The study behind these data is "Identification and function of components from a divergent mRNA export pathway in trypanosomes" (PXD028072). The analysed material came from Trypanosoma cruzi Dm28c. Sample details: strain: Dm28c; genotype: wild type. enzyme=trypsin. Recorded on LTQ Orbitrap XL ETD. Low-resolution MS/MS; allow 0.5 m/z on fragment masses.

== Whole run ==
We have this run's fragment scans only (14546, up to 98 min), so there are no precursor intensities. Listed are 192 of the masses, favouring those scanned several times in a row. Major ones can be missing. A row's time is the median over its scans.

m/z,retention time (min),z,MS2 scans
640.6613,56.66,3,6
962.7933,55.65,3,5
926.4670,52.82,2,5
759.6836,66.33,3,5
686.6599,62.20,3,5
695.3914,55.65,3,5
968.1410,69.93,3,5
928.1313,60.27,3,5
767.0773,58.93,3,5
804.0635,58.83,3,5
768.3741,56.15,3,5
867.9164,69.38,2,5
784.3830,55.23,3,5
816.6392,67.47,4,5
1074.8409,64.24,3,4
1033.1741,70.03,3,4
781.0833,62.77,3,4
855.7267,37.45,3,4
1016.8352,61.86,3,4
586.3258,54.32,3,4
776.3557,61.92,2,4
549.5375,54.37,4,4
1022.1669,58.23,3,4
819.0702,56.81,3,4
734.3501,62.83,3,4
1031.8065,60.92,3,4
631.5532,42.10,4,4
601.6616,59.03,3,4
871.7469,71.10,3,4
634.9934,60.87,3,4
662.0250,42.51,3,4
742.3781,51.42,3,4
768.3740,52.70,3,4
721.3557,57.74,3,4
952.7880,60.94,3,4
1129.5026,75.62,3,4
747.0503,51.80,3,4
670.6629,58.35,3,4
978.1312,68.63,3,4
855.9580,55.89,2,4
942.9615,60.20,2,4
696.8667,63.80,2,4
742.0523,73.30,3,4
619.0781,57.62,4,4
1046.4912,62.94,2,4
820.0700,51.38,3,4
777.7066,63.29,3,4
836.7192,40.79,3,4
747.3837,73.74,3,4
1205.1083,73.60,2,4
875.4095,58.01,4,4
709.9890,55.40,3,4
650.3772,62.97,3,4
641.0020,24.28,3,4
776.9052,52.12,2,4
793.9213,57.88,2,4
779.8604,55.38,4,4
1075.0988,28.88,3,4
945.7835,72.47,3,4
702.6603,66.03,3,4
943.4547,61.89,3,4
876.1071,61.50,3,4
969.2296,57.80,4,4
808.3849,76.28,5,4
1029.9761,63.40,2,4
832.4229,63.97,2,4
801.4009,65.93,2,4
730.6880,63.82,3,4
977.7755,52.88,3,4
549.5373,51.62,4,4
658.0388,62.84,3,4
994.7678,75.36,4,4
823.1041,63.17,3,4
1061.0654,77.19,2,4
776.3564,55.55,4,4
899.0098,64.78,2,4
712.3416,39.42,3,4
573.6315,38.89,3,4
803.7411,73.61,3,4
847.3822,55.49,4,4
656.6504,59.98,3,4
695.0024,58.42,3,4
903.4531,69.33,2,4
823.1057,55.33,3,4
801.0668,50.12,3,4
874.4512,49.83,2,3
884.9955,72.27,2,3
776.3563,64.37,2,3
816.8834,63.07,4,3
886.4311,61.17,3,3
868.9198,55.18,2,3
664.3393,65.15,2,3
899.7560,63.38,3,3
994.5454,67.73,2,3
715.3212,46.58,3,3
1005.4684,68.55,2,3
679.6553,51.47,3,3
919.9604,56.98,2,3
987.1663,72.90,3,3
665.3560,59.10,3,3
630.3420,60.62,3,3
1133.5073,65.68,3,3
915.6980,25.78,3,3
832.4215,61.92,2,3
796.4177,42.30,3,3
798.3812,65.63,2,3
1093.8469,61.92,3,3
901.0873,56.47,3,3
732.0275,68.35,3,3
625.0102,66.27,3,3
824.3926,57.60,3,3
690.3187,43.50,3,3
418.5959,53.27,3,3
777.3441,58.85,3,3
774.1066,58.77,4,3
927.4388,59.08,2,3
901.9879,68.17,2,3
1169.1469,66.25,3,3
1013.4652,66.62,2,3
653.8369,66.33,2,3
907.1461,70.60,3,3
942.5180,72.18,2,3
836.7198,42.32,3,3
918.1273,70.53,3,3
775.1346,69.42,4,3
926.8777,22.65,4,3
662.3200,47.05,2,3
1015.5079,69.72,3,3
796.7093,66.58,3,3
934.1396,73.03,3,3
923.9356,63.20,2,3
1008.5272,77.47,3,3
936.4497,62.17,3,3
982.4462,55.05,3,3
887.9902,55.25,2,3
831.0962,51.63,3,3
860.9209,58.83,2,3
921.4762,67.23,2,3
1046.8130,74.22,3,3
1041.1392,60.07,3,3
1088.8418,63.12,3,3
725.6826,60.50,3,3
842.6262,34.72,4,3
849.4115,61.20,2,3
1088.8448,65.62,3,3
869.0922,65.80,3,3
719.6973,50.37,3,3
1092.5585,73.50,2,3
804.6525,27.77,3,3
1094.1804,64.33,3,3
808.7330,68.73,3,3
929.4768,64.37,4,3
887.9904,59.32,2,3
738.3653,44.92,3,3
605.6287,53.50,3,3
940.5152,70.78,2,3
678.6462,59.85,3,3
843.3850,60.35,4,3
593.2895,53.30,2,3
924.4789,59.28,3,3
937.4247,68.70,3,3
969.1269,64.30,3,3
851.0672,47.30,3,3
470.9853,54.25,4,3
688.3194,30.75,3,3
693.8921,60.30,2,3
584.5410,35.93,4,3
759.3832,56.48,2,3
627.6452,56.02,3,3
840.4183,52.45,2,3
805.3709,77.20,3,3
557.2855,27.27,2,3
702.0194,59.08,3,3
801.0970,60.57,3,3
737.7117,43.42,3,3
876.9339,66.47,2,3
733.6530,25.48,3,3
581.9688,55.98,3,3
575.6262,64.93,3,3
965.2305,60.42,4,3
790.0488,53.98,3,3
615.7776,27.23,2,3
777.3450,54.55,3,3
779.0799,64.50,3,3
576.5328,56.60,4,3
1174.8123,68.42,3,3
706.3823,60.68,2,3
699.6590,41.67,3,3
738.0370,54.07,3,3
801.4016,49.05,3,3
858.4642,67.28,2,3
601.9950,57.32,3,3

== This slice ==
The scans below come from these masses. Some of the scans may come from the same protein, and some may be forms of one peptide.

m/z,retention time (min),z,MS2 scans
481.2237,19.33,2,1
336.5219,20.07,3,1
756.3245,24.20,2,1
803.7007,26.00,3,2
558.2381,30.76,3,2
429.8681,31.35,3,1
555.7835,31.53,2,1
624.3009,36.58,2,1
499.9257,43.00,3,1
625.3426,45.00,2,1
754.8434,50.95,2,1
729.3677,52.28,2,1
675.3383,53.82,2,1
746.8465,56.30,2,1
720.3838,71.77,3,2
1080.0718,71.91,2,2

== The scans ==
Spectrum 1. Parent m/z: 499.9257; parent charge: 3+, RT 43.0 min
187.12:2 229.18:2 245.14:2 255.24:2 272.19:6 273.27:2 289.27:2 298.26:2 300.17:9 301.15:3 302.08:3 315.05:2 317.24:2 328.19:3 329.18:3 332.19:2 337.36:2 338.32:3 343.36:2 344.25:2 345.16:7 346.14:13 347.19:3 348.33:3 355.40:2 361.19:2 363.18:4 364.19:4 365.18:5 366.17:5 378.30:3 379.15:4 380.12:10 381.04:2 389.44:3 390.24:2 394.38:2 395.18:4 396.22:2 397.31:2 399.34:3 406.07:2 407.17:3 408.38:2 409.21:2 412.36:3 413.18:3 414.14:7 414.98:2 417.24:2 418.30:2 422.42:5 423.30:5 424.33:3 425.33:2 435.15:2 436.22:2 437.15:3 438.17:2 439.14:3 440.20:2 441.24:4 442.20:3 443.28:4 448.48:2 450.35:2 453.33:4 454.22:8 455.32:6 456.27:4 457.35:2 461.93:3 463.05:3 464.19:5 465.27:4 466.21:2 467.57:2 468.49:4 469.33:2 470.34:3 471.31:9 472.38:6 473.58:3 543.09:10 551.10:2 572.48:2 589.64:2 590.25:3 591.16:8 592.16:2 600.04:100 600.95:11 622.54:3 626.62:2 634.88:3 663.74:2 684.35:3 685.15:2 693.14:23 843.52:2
Rank 1: LWNLQTGLC(+57.02)QHK (99%)
Protein: Activated protein kinase C receptor homolog (TCDM_07871, V5BDQ2)
What each peak is: y(9)^2+ = 543.09, y(10)^2+ = 600.04, y(11)^2+ = 693.14, b(2) = 300.17, b(3) = 414.14, y(10)-H2O^2+ or y(10)-NH3^2+ = 591.16, b(3) iso1 = 414.98

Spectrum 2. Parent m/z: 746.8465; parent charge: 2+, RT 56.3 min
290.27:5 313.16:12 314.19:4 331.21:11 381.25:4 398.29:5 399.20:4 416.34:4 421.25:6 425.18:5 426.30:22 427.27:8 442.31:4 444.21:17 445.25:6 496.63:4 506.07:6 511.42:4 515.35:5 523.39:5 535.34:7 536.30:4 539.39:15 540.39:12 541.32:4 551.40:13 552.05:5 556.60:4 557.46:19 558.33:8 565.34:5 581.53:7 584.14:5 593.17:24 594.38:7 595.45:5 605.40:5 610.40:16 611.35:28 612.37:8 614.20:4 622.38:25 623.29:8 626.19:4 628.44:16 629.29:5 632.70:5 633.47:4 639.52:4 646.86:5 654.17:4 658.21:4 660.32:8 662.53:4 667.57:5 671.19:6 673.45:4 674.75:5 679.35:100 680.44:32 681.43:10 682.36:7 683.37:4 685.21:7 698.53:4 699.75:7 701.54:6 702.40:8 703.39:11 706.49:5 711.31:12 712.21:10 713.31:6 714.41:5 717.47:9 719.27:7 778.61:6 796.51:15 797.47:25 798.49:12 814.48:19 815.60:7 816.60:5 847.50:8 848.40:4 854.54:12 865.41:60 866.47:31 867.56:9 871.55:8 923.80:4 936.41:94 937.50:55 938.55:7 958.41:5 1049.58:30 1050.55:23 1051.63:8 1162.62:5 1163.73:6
Rank 1: DNTLIAWGSNMDR (99%)
Protein: Activated protein kinase C receptor homolog (TCDM_07871, V5BDQ2)
What each peak is: y(2) = 290.27, y(3) = 421.25, y(4) = 535.34, y(5) = 622.38, y(6) = 679.35, y(7) = 865.41, y(8) = 936.41, y(9) = 1049.58, y(10) = 1162.62, b(3) = 331.21, b(4) = 444.21, b(5) = 557.46, b(6) = 628.44, b(7) = 814.48, b(8) = 871.55, y(7)-H2O = 847.50, b(3)-H2O = 313.16, b(4)-H2O = 426.30, b(5)-H2O = 539.39, b(6)-H2O = 610.40, b(6)-NH3 = 611.35, b(7)-H2O = 796.51, b(7)-NH3 = 797.47, b(8)-NH3 = 854.54, a(4) = 416.34, b(4) iso1 = 445.25, b(5) iso1 = 558.33, b(6)-NH3 iso1 = 612.37, y(5) iso1 = 623.29, b(6) iso1 = 629.29, y(6) iso1 = 680.44, b(7)-NH3 iso1 = 798.49, b(7) iso1 = 815.60, y(7) iso1 = 866.47, y(8) iso1 = 937.50, y(9) iso1 = 1050.55

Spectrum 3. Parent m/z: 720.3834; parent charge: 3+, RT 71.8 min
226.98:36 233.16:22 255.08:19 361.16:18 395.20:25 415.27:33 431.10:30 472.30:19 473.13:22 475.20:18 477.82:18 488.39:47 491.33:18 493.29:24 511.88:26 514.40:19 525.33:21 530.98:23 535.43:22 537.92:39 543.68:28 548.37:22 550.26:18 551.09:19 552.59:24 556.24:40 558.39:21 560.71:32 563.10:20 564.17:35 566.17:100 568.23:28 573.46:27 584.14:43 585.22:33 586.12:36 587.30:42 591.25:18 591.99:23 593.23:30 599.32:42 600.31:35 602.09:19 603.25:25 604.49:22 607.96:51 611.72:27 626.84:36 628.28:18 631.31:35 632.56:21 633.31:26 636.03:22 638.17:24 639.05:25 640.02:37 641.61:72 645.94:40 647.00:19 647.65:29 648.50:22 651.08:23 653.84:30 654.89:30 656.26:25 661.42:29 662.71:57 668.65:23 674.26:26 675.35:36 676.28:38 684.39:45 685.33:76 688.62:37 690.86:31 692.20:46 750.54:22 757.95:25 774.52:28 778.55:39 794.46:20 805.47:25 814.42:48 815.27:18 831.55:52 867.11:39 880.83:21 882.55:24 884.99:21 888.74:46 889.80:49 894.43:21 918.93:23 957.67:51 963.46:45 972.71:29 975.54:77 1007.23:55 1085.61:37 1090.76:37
Rank 1: FSPSLETPLIVSGGWDNLVK (99%)
Protein: Activated protein kinase C receptor homolog (TCDM_07871, V5BDQ2)
What each peak is: y(6) = 774.52, y(7) = 831.55, y(8) = 888.74, y(9) = 975.54, y(10)^2+ = 537.92, y(12)^2+ = 651.08, y(18)^2+ = 963.46, b(6) = 661.42, b(9) = 972.71, b(10) = 1085.61, b(10)^2+ = 543.68, b(11)^2+ = 593.23, b(18)^2+ = 957.67, b(5)-H2O = 514.40

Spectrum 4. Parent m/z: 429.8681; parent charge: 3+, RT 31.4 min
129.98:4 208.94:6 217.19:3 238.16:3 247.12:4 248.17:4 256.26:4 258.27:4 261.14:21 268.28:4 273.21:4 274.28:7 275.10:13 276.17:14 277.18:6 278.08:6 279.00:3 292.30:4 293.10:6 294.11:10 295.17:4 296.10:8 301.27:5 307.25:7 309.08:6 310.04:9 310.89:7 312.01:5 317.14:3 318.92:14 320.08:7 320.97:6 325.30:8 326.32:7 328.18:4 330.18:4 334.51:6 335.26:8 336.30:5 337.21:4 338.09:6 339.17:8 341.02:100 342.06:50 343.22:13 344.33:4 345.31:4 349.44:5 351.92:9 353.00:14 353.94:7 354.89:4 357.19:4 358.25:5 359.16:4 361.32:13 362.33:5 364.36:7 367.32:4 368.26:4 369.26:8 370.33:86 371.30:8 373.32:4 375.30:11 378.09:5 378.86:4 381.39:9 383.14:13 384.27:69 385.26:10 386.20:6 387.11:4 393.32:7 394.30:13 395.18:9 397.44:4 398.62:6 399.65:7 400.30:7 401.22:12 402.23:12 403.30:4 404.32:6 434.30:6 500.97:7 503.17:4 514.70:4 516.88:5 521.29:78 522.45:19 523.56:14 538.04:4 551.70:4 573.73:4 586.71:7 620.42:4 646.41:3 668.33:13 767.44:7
Rank 1: GAHTDWVSC(+57.02)VR (98%)
Protein: Activated protein kinase C receptor homolog (TCDM_07871, V5BDQ2)
What each peak is: y(2) = 274.28, y(3) = 434.30, y(4) = 521.29, y(4)^2+ = 261.14, b(6) = 668.33, b(7) = 767.44, b(7)^2+ = 384.27, b(7)-H2O^2+ = 375.30, y(4) iso1 = 522.45

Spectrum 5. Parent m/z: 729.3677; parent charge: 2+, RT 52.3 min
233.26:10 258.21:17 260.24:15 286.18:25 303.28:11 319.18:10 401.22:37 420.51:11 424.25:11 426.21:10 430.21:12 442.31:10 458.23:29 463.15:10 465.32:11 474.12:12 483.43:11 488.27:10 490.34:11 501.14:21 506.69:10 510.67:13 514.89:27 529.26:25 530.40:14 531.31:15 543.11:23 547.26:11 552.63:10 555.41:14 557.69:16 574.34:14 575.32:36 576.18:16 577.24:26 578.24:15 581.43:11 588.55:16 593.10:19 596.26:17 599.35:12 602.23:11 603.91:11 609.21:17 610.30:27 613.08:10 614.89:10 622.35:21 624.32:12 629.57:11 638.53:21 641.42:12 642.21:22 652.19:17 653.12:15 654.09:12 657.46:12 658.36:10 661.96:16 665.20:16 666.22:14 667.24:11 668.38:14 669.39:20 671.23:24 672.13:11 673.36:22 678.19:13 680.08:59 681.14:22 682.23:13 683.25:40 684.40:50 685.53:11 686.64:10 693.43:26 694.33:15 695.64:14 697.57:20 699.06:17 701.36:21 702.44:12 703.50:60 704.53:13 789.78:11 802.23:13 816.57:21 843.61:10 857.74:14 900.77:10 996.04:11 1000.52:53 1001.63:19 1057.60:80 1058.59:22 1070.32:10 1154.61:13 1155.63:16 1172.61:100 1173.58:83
Rank 1: VWDGPSIDNDVLK (99%)
Protein: Uncharacterized protein (TCDM_06945, V5BAX6)
What each peak is: y(2) = 260.24, y(6) = 703.50, y(7) = 816.57, y(9) = 1000.52, y(10) = 1057.60, y(11) = 1172.61, y(12)^2+ = 680.08, b(2) = 286.18, b(3) = 401.22, b(4) = 458.23, b(5) = 555.41, y(11)-H2O = 1154.61, b(6)-H2O = 624.32, a(2) = 258.21, a(4) = 430.21, y(6) iso1 = 704.53, y(9) iso1 = 1001.63, y(10) iso1 = 1058.59, y(11) iso1 = 1173.58

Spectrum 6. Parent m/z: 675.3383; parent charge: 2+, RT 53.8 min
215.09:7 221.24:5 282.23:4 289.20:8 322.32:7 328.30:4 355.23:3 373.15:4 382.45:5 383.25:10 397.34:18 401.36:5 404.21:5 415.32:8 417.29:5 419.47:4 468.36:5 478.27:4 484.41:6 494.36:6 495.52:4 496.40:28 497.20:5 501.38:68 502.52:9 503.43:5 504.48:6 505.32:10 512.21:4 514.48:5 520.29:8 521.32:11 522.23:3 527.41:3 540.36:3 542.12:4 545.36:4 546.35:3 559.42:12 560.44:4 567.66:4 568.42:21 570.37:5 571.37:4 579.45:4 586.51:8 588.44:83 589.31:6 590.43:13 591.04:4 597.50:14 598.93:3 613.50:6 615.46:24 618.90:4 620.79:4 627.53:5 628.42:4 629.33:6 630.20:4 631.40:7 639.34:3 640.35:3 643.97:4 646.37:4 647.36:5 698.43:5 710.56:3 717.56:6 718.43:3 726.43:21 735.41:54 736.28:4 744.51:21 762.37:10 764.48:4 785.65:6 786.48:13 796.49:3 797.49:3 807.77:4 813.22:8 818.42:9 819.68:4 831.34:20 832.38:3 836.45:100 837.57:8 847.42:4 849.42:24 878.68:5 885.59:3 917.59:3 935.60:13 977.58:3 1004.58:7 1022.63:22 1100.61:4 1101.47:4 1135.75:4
Rank 1: DVLSVTFSPDNR (99%)
Protein: Activated protein kinase C receptor homolog (TCDM_07871, V5BDQ2)
What each peak is: y(2) = 289.20, y(3) = 404.21, y(4) = 501.38, y(5) = 588.44, y(6) = 735.41, y(7) = 836.45, y(8) = 935.60, y(9) = 1022.63, y(10) = 1135.75, y(10)^2+ = 568.42, b(3) = 328.30, b(4) = 415.32, b(5) = 514.48, b(6) = 615.46, b(7) = 762.37, b(8) = 849.42, y(5)-H2O = 570.37, y(7)-H2O = 818.42, y(8)-H2O = 917.59, y(9)-H2O = 1004.58, y(10)-H2O^2+ = 559.42, b(4)-H2O = 397.34, b(5)-H2O = 496.40, b(6)-H2O = 597.50, b(7)-H2O = 744.51, y(4) iso1 = 502.52, y(5) iso1 = 589.31, y(6) iso1 = 736.28, y(7) iso1 = 837.57

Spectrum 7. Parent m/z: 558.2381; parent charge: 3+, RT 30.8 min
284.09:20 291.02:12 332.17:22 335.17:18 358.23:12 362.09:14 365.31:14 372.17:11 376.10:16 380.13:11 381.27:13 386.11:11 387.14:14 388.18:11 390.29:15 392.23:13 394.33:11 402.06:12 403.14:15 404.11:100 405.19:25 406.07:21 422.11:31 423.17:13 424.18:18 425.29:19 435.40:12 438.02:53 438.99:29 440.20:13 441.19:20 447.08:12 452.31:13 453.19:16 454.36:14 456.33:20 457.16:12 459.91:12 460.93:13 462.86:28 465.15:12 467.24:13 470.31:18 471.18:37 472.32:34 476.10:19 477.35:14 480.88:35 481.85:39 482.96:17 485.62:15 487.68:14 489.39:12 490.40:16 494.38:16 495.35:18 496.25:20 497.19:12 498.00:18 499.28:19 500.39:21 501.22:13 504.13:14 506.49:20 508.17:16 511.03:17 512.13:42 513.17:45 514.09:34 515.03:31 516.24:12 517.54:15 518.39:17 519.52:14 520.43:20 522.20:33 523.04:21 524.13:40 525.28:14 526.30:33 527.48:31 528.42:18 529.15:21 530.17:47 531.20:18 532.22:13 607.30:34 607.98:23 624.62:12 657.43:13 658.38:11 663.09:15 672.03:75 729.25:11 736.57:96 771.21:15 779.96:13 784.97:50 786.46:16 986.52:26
Rank 1: NSEEC(+57.02)EYGFPERR (90%)
Protein: Activated protein kinase C receptor homolog (TCDM_07871, V5BDQ2)
What each peak is: y(6)^2+ = 381.27, y(7)^2+ = 462.86, y(11)^2+ = 736.57, y(12)^2+ = 779.96, y(9)^2+ or b(10)^2+ = 607.30, y(10)^2+ or b(11)^2+ = 672.03

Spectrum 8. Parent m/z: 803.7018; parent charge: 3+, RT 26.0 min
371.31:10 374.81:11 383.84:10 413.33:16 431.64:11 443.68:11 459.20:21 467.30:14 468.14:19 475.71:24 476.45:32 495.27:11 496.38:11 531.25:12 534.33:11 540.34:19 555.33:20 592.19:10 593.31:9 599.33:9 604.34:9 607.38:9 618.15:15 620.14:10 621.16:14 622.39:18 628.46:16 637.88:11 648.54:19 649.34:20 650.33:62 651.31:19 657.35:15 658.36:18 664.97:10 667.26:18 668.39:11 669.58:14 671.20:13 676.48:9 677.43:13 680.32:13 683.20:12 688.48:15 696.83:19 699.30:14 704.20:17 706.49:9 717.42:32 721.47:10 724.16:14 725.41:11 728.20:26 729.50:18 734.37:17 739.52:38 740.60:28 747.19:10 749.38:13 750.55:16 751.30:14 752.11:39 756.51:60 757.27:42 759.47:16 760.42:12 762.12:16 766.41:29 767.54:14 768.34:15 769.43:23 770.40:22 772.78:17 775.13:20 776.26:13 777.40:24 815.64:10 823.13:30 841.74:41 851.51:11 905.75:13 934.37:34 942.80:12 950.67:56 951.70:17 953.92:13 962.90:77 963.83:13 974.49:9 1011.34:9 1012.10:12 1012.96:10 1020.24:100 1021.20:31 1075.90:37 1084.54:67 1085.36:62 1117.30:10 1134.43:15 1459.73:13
Rank 1: AAVEDGGQC(+57.02)EVNTQPSPNAAHTR (99%)
Protein: EamA domain-containing protein (TCDM_00776, V5BAL2)
What each peak is: y(3) = 413.33, y(5) = 555.33, y(7) = 766.41, y(9) = 950.67, y(13)^2+ = 696.83, y(15)^2+ = 841.74, y(16)^2+ = 905.75, y(17)^2+ = 934.37, y(18)^2+ = 962.90, y(19)^2+ = 1020.24, y(20)^2+ = 1084.54, y(21)^3+ = 756.51, b(4) = 371.31, b(8) = 728.20, b(14) = 1459.73, y(7) iso1 = 767.54, y(9) iso1 = 951.70

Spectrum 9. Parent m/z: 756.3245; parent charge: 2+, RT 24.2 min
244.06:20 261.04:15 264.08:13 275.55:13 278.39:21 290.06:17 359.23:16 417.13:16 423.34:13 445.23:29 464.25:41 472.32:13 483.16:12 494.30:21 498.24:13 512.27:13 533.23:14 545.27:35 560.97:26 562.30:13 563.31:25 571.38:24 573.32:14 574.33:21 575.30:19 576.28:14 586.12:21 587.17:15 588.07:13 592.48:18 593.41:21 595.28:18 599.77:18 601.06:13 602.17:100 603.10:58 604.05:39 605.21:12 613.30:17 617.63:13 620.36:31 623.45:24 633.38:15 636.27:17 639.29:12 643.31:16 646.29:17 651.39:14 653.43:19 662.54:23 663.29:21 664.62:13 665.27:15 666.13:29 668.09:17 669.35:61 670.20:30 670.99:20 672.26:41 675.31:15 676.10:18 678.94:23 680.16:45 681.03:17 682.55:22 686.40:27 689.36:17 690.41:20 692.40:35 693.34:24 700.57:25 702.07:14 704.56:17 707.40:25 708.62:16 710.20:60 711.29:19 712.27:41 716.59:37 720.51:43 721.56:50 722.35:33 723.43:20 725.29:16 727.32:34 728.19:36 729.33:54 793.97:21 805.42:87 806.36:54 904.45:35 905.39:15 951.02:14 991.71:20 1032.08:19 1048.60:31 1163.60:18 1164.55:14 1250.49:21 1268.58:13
Rank 1: YNADGSVAC(+57.02)ESNPK (99%)
Protein: Succinyl-CoA:3-ketoacid-coenzyme A transferase (C4B63_2g425, A0A2V2W855)
What each peak is: y(2) = 244.06, y(4) = 445.23, y(5) = 574.33, y(7) = 805.42, y(8) = 904.45, y(10) = 1048.60, y(11) = 1163.60, b(4) = 464.25, b(7) = 707.40, b(12) = 1268.58, b(2)-NH3 = 261.04, b(7)-H2O = 689.36, b(7)-NH3 = 690.41, b(12)-H2O = 1250.49, y(7) iso1 = 806.36, y(8) iso1 = 905.39, y(11) iso1 = 1164.55

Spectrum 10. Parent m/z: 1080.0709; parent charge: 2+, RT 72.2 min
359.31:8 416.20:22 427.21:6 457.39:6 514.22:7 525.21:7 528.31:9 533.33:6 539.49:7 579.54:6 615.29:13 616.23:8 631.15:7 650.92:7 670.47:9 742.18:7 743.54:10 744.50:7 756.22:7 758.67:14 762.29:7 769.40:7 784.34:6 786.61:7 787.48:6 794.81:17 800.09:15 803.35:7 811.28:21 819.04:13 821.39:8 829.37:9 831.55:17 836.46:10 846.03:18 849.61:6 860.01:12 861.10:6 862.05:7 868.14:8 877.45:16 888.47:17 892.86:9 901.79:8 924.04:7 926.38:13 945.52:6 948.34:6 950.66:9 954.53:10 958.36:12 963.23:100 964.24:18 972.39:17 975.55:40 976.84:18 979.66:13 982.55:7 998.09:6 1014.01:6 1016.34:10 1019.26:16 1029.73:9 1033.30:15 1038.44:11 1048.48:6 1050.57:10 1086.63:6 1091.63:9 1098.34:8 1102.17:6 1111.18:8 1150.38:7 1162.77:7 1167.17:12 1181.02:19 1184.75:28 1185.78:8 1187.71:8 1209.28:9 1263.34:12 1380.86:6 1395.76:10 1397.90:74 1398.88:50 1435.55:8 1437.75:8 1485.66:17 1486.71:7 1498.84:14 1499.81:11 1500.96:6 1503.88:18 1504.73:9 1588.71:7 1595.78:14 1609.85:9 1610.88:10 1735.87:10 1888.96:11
The same neutral mass as scan 3, at another charge and at about the same time. Shared peaks include scan 3's y(7), y(8), y(9), y(12)^2+ and y(18)^2+.
Rank 1: FSPSLETPLIVSGGWDNLVK (90%)
Protein: Activated protein kinase C receptor homolog (TCDM_07871, V5BDQ2)
What each peak is: y(3) = 359.31, y(7) = 831.55, y(8) = 888.47, y(9) = 975.55, y(11) = 1187.71, y(12)^2+ = 650.92, y(13) = 1397.90, y(14) = 1498.84, y(18)^2+ = 963.23, b(7) = 762.29, b(11) = 1184.75, y(13)-NH3 = 1380.86, y(15)-NH3 = 1610.88, y(16)-H2O^2+ = 862.05, b(5)-H2O = 514.22, b(9)-H2O = 954.53, b(11) iso1 = 1185.78, y(13) iso1 = 1398.88, y(14) iso1 = 1499.81

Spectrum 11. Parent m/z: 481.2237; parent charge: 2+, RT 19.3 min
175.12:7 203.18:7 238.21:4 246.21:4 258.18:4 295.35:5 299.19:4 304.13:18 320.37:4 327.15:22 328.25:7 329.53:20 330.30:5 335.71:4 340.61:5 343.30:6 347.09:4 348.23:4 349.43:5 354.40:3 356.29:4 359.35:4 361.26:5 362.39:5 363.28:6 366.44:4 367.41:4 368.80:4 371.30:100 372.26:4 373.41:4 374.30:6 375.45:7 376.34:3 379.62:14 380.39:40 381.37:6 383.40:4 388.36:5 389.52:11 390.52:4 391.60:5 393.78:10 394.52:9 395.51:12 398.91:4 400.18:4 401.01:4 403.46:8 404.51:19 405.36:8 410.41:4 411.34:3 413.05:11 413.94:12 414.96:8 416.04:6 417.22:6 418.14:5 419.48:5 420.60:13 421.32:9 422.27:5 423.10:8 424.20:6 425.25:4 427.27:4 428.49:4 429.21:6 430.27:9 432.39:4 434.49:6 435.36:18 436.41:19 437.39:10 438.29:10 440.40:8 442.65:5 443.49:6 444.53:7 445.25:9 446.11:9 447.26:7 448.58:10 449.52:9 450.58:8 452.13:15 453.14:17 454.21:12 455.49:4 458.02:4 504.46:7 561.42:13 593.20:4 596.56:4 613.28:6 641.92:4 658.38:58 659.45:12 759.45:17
Rank 1: AMTPGEEAR (99%)
Protein: Succinyl-CoA:3-ketoacid-coenzyme A transferase (C4B63_2g425, A0A2V2W855)
What each peak is: y(2) = 246.21, y(5) = 561.42, y(6) = 658.38, y(7) = 759.45, y(7)^2+ = 380.39, b(2) = 203.18, b(3) = 304.13, y(7)-H2O^2+ = 371.30, b(5)-H2O = 440.40, y(6) iso1 = 659.45

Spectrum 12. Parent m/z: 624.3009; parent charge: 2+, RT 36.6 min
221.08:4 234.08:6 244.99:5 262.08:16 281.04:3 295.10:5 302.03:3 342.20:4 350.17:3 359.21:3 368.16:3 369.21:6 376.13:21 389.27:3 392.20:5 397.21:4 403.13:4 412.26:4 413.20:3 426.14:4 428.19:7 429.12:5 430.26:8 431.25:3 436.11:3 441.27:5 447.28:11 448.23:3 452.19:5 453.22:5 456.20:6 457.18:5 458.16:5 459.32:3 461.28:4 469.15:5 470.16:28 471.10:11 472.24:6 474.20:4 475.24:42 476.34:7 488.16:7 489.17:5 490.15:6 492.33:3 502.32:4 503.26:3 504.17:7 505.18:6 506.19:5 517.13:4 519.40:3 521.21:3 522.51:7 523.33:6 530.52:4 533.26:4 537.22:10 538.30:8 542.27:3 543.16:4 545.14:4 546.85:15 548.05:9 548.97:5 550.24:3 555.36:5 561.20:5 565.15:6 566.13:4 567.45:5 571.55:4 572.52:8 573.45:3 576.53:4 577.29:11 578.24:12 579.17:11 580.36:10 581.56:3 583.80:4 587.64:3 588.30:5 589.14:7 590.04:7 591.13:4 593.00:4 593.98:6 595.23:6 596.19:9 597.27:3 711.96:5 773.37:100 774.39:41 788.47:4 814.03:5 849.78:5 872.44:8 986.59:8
Rank 1: NFNVPVGQC(+57.02)GR (99%)
Protein: Succinyl-CoA:3-ketoacid-coenzyme A transferase (C4B63_2g425, A0A2V2W855)
What each peak is: y(3) = 392.20, y(5) = 577.29, y(7) = 773.37, y(8) = 872.44, y(9) = 986.59, b(2) = 262.08, b(3) = 376.13, b(4) = 475.24, b(3)-NH3 = 359.21, b(4)-NH3 = 458.16, a(4) = 447.28, b(4) iso1 = 476.34, y(7) iso1 = 774.39

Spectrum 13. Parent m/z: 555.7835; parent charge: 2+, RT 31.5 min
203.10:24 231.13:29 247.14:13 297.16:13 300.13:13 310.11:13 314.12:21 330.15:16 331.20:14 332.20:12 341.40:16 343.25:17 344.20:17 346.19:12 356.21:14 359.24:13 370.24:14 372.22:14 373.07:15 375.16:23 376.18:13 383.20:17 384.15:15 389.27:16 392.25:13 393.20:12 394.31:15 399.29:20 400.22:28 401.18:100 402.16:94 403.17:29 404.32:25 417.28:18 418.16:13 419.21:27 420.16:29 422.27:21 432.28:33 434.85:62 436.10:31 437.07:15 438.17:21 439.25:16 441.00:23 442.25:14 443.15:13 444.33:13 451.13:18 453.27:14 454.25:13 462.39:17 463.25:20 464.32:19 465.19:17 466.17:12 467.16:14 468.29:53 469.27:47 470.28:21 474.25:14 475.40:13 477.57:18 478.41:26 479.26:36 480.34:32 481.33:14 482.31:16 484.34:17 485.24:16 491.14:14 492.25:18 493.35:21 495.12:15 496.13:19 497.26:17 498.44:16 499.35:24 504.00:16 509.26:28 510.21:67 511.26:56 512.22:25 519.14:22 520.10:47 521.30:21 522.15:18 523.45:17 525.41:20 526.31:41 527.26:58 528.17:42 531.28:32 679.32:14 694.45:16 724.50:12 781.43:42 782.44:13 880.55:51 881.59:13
Rank 1: MVVSYVGNNK (90%)
Protein: Succinyl-CoA:3-ketoacid-coenzyme A transferase (C4B63_2g425, A0A2V2W855)
What each peak is: y(3) = 375.16, y(4) = 432.28, y(5) = 531.28, y(6) = 694.45, y(7) = 781.43, y(8) = 880.55, b(2) = 231.13, b(3) = 330.15, b(4) = 417.28, b(6) = 679.32, b(4)-H2O = 399.29, a(2) = 203.10, a(4) = 389.27, y(7) iso1 = 782.44, y(8) iso1 = 881.59

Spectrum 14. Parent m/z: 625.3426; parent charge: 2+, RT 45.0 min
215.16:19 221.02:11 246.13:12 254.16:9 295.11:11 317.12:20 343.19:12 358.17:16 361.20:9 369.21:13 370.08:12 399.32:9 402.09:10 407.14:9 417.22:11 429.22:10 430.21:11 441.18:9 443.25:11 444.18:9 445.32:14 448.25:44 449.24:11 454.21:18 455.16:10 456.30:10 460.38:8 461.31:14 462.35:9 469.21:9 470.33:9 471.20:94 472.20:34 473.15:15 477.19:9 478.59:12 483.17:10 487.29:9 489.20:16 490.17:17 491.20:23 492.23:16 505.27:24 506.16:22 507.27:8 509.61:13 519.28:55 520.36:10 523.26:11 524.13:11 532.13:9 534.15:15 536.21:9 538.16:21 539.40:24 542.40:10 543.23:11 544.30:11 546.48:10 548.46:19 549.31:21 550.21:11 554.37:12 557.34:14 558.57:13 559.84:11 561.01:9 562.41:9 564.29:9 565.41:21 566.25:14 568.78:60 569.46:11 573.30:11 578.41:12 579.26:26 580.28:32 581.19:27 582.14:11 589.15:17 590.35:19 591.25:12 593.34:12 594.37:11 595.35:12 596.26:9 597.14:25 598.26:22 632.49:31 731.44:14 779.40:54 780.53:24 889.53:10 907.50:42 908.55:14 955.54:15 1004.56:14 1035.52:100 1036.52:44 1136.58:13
Rank 1: ITGAQFLASDVK (99%)
Protein: Succinyl-CoA:3-ketoacid-coenzyme A transferase (C4B63_2g425, A0A2V2W855)
What each peak is: y(2) = 246.13, y(3) = 361.20, y(4) = 448.25, y(5) = 519.28, y(6) = 632.49, y(7) = 779.40, y(8) = 907.50, y(10) = 1035.52, y(11) = 1136.58, y(11)^2+ = 568.78, b(2) = 215.16, b(4) = 343.19, b(5) = 471.20, b(7) = 731.44, b(9) = 889.53, b(10) = 1004.56, y(4)-H2O = 430.21, b(3)-H2O = 254.16, b(5)-NH3 = 454.21, a(5) = 443.25, y(4) iso1 = 449.24, b(5) iso1 = 472.20, y(5) iso1 = 520.36, y(7) iso1 = 780.53, y(8) iso1 = 908.55, y(10) iso1 = 1036.52

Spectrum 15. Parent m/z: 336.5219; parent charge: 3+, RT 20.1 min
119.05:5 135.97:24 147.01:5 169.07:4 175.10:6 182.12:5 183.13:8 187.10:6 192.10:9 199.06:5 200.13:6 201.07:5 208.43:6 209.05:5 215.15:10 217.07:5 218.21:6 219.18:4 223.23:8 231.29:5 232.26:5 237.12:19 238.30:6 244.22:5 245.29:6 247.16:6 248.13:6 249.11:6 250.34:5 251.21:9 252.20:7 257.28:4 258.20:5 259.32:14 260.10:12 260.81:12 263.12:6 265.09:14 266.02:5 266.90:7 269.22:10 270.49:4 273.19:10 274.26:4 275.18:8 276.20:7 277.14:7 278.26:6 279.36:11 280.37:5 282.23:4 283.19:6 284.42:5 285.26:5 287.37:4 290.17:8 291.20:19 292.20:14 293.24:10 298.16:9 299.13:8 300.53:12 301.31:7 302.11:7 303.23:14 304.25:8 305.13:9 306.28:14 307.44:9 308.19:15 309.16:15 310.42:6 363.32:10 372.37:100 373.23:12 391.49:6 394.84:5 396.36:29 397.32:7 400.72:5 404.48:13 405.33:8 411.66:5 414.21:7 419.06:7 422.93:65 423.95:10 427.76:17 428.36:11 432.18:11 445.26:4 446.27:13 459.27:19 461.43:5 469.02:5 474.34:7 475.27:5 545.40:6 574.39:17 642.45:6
Rank 1: YTTPIEKR (99%)
Protein: Succinyl-CoA:3-ketoacid-coenzyme A transferase (C4B63_2g425, A0A2V2W855)
What each peak is: y(1) = 175.10, y(2) = 303.23, y(3) = 432.18, y(4) = 545.40, y(4)^2+ = 273.19, y(5) = 642.45, y(6)^2+ = 372.37, y(7)^2+ = 422.93, b(2) = 265.09, a(2) = 237.12, Imm-Y = 135.97

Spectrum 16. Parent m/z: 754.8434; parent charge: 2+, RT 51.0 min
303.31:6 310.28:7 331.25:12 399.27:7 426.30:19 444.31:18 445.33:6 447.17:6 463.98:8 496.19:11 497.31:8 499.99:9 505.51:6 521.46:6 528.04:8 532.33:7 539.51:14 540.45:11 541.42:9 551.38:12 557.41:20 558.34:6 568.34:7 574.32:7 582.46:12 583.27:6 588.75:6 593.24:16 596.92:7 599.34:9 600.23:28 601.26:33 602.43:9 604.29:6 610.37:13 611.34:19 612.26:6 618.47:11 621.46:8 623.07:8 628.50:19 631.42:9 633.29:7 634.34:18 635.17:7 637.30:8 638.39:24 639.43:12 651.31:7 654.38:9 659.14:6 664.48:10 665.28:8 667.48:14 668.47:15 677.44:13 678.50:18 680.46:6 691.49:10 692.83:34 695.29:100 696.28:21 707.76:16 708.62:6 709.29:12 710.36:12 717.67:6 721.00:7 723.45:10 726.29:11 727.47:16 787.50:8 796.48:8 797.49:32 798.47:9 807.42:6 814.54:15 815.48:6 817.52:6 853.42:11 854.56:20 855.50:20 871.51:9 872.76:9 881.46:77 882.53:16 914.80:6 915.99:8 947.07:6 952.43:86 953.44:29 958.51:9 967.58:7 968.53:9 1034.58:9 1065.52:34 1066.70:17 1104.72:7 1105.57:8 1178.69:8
Compared with scan 2, the neutral mass is about 15.99 Da heavier. Recurring here: scan 2's b(3), b(4), b(5), b(6), b(7) and b(8). Shifted by that mass: that scan's y(4) to 551.38, y(5) to 638.39, y(6) to 695.29, y(7) to 881.46, y(8) to 952.43.
Rank 1: DNTLIAWGSNM(+15.99)DR (99%)
Protein: Activated protein kinase C receptor homolog (TCDM_07871, V5BDQ2)
What each peak is: y(4) = 551.38, y(5) = 638.39, y(6) = 695.29, y(7) = 881.46, y(8) = 952.43, y(9) = 1065.52, y(10) = 1178.69, b(3) = 331.25, b(4) = 444.31, b(5) = 557.41, b(6) = 628.50, b(7) = 814.54, b(8) = 871.51, b(9) = 958.51, b(4)-H2O = 426.30, b(6)-H2O = 610.37, b(6)-NH3 = 611.34, b(7)-H2O = 796.48, b(7)-NH3 = 797.49, b(8)-H2O = 853.42, a(3) = 303.31, b(4) iso1 = 445.33, b(5) iso1 = 558.34, b(6)-NH3 iso1 = 612.26, y(5) iso1 = 639.43, y(6) iso1 = 696.28, b(7)-NH3 iso1 = 798.47, b(7) iso1 = 815.48, y(7) iso1 = 882.53, y(8) iso1 = 953.44, y(9) iso1 = 1066.70

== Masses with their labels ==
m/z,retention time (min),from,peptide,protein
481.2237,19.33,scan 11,AMTPGEEAR,Succinyl-CoA:3-ketoacid-coenzyme A transferase (A0A2V2W855)
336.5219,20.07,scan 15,YTTPIEKR,Succinyl-CoA:3-ketoacid-coenzyme A transferase (A0A2V2W855)
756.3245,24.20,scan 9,YNADGSVAC(+57.02)ESNPK,Succinyl-CoA:3-ketoacid-coenzyme A transferase (A0A2V2W855)
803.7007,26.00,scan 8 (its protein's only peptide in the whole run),AAVEDGGQC(+57.02)EVNTQPSPNAAHTR,EamA domain-containing protein (V5BAL2) (rests on one peptide)
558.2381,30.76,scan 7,NSEEC(+57.02)EYGFPERR,Activated protein kinase C receptor homolog (V5BDQ2)
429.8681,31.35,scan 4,GAHTDWVSC(+57.02)VR,Activated protein kinase C receptor homolog (V5BDQ2)
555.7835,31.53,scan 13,MVVSYVGNNK,Succinyl-CoA:3-ketoacid-coenzyme A transferase (A0A2V2W855)
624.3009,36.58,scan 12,NFNVPVGQC(+57.02)GR,Succinyl-CoA:3-ketoacid-coenzyme A transferase (A0A2V2W855)
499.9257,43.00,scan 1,LWNLQTGLC(+57.02)QHK,Activated protein kinase C receptor homolog (V5BDQ2)
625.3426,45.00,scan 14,ITGAQFLASDVK,Succinyl-CoA:3-ketoacid-coenzyme A transferase (A0A2V2W855)
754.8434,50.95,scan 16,DNTLIAWGSNM(+15.99)DR,Activated protein kinase C receptor homolog (V5BDQ2)
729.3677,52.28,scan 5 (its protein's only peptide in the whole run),VWDGPSIDNDVLK,Uncharacterized protein (V5BAX6) (rests on one peptide)
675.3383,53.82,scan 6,DVLSVTFSPDNR,Activated protein kinase C receptor homolog (V5BDQ2)
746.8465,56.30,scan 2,DNTLIAWGSNMDR,Activated protein kinase C receptor homolog (V5BDQ2)
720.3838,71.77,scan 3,FSPSLETPLIVSGGWDNLVK,Activated protein kinase C receptor homolog (V5BDQ2)
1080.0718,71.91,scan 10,FSPSLETPLIVSGGWDNLVK,Activated protein kinase C receptor homolog (V5BDQ2)

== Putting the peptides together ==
- Scans 1, 2, 3, 4, 6, 7, 10 and 16: 6 peptides of Activated protein kinase C receptor homolog (TCDM_07871, V5BDQ2). These scans cover residues 37-62, 93-104, 111-122 and 149-179 of its 318 residues.
- Scans 9, 11, 12, 13, 14 and 15: 6 peptides of Succinyl-CoA:3-ketoacid-coenzyme A transferase (C4B63_2g425, A0A2V2W855). These scans cover residues 83-92, 146-159, 201-211, 247-254, 267-275 and 472-483 of its 491 residues.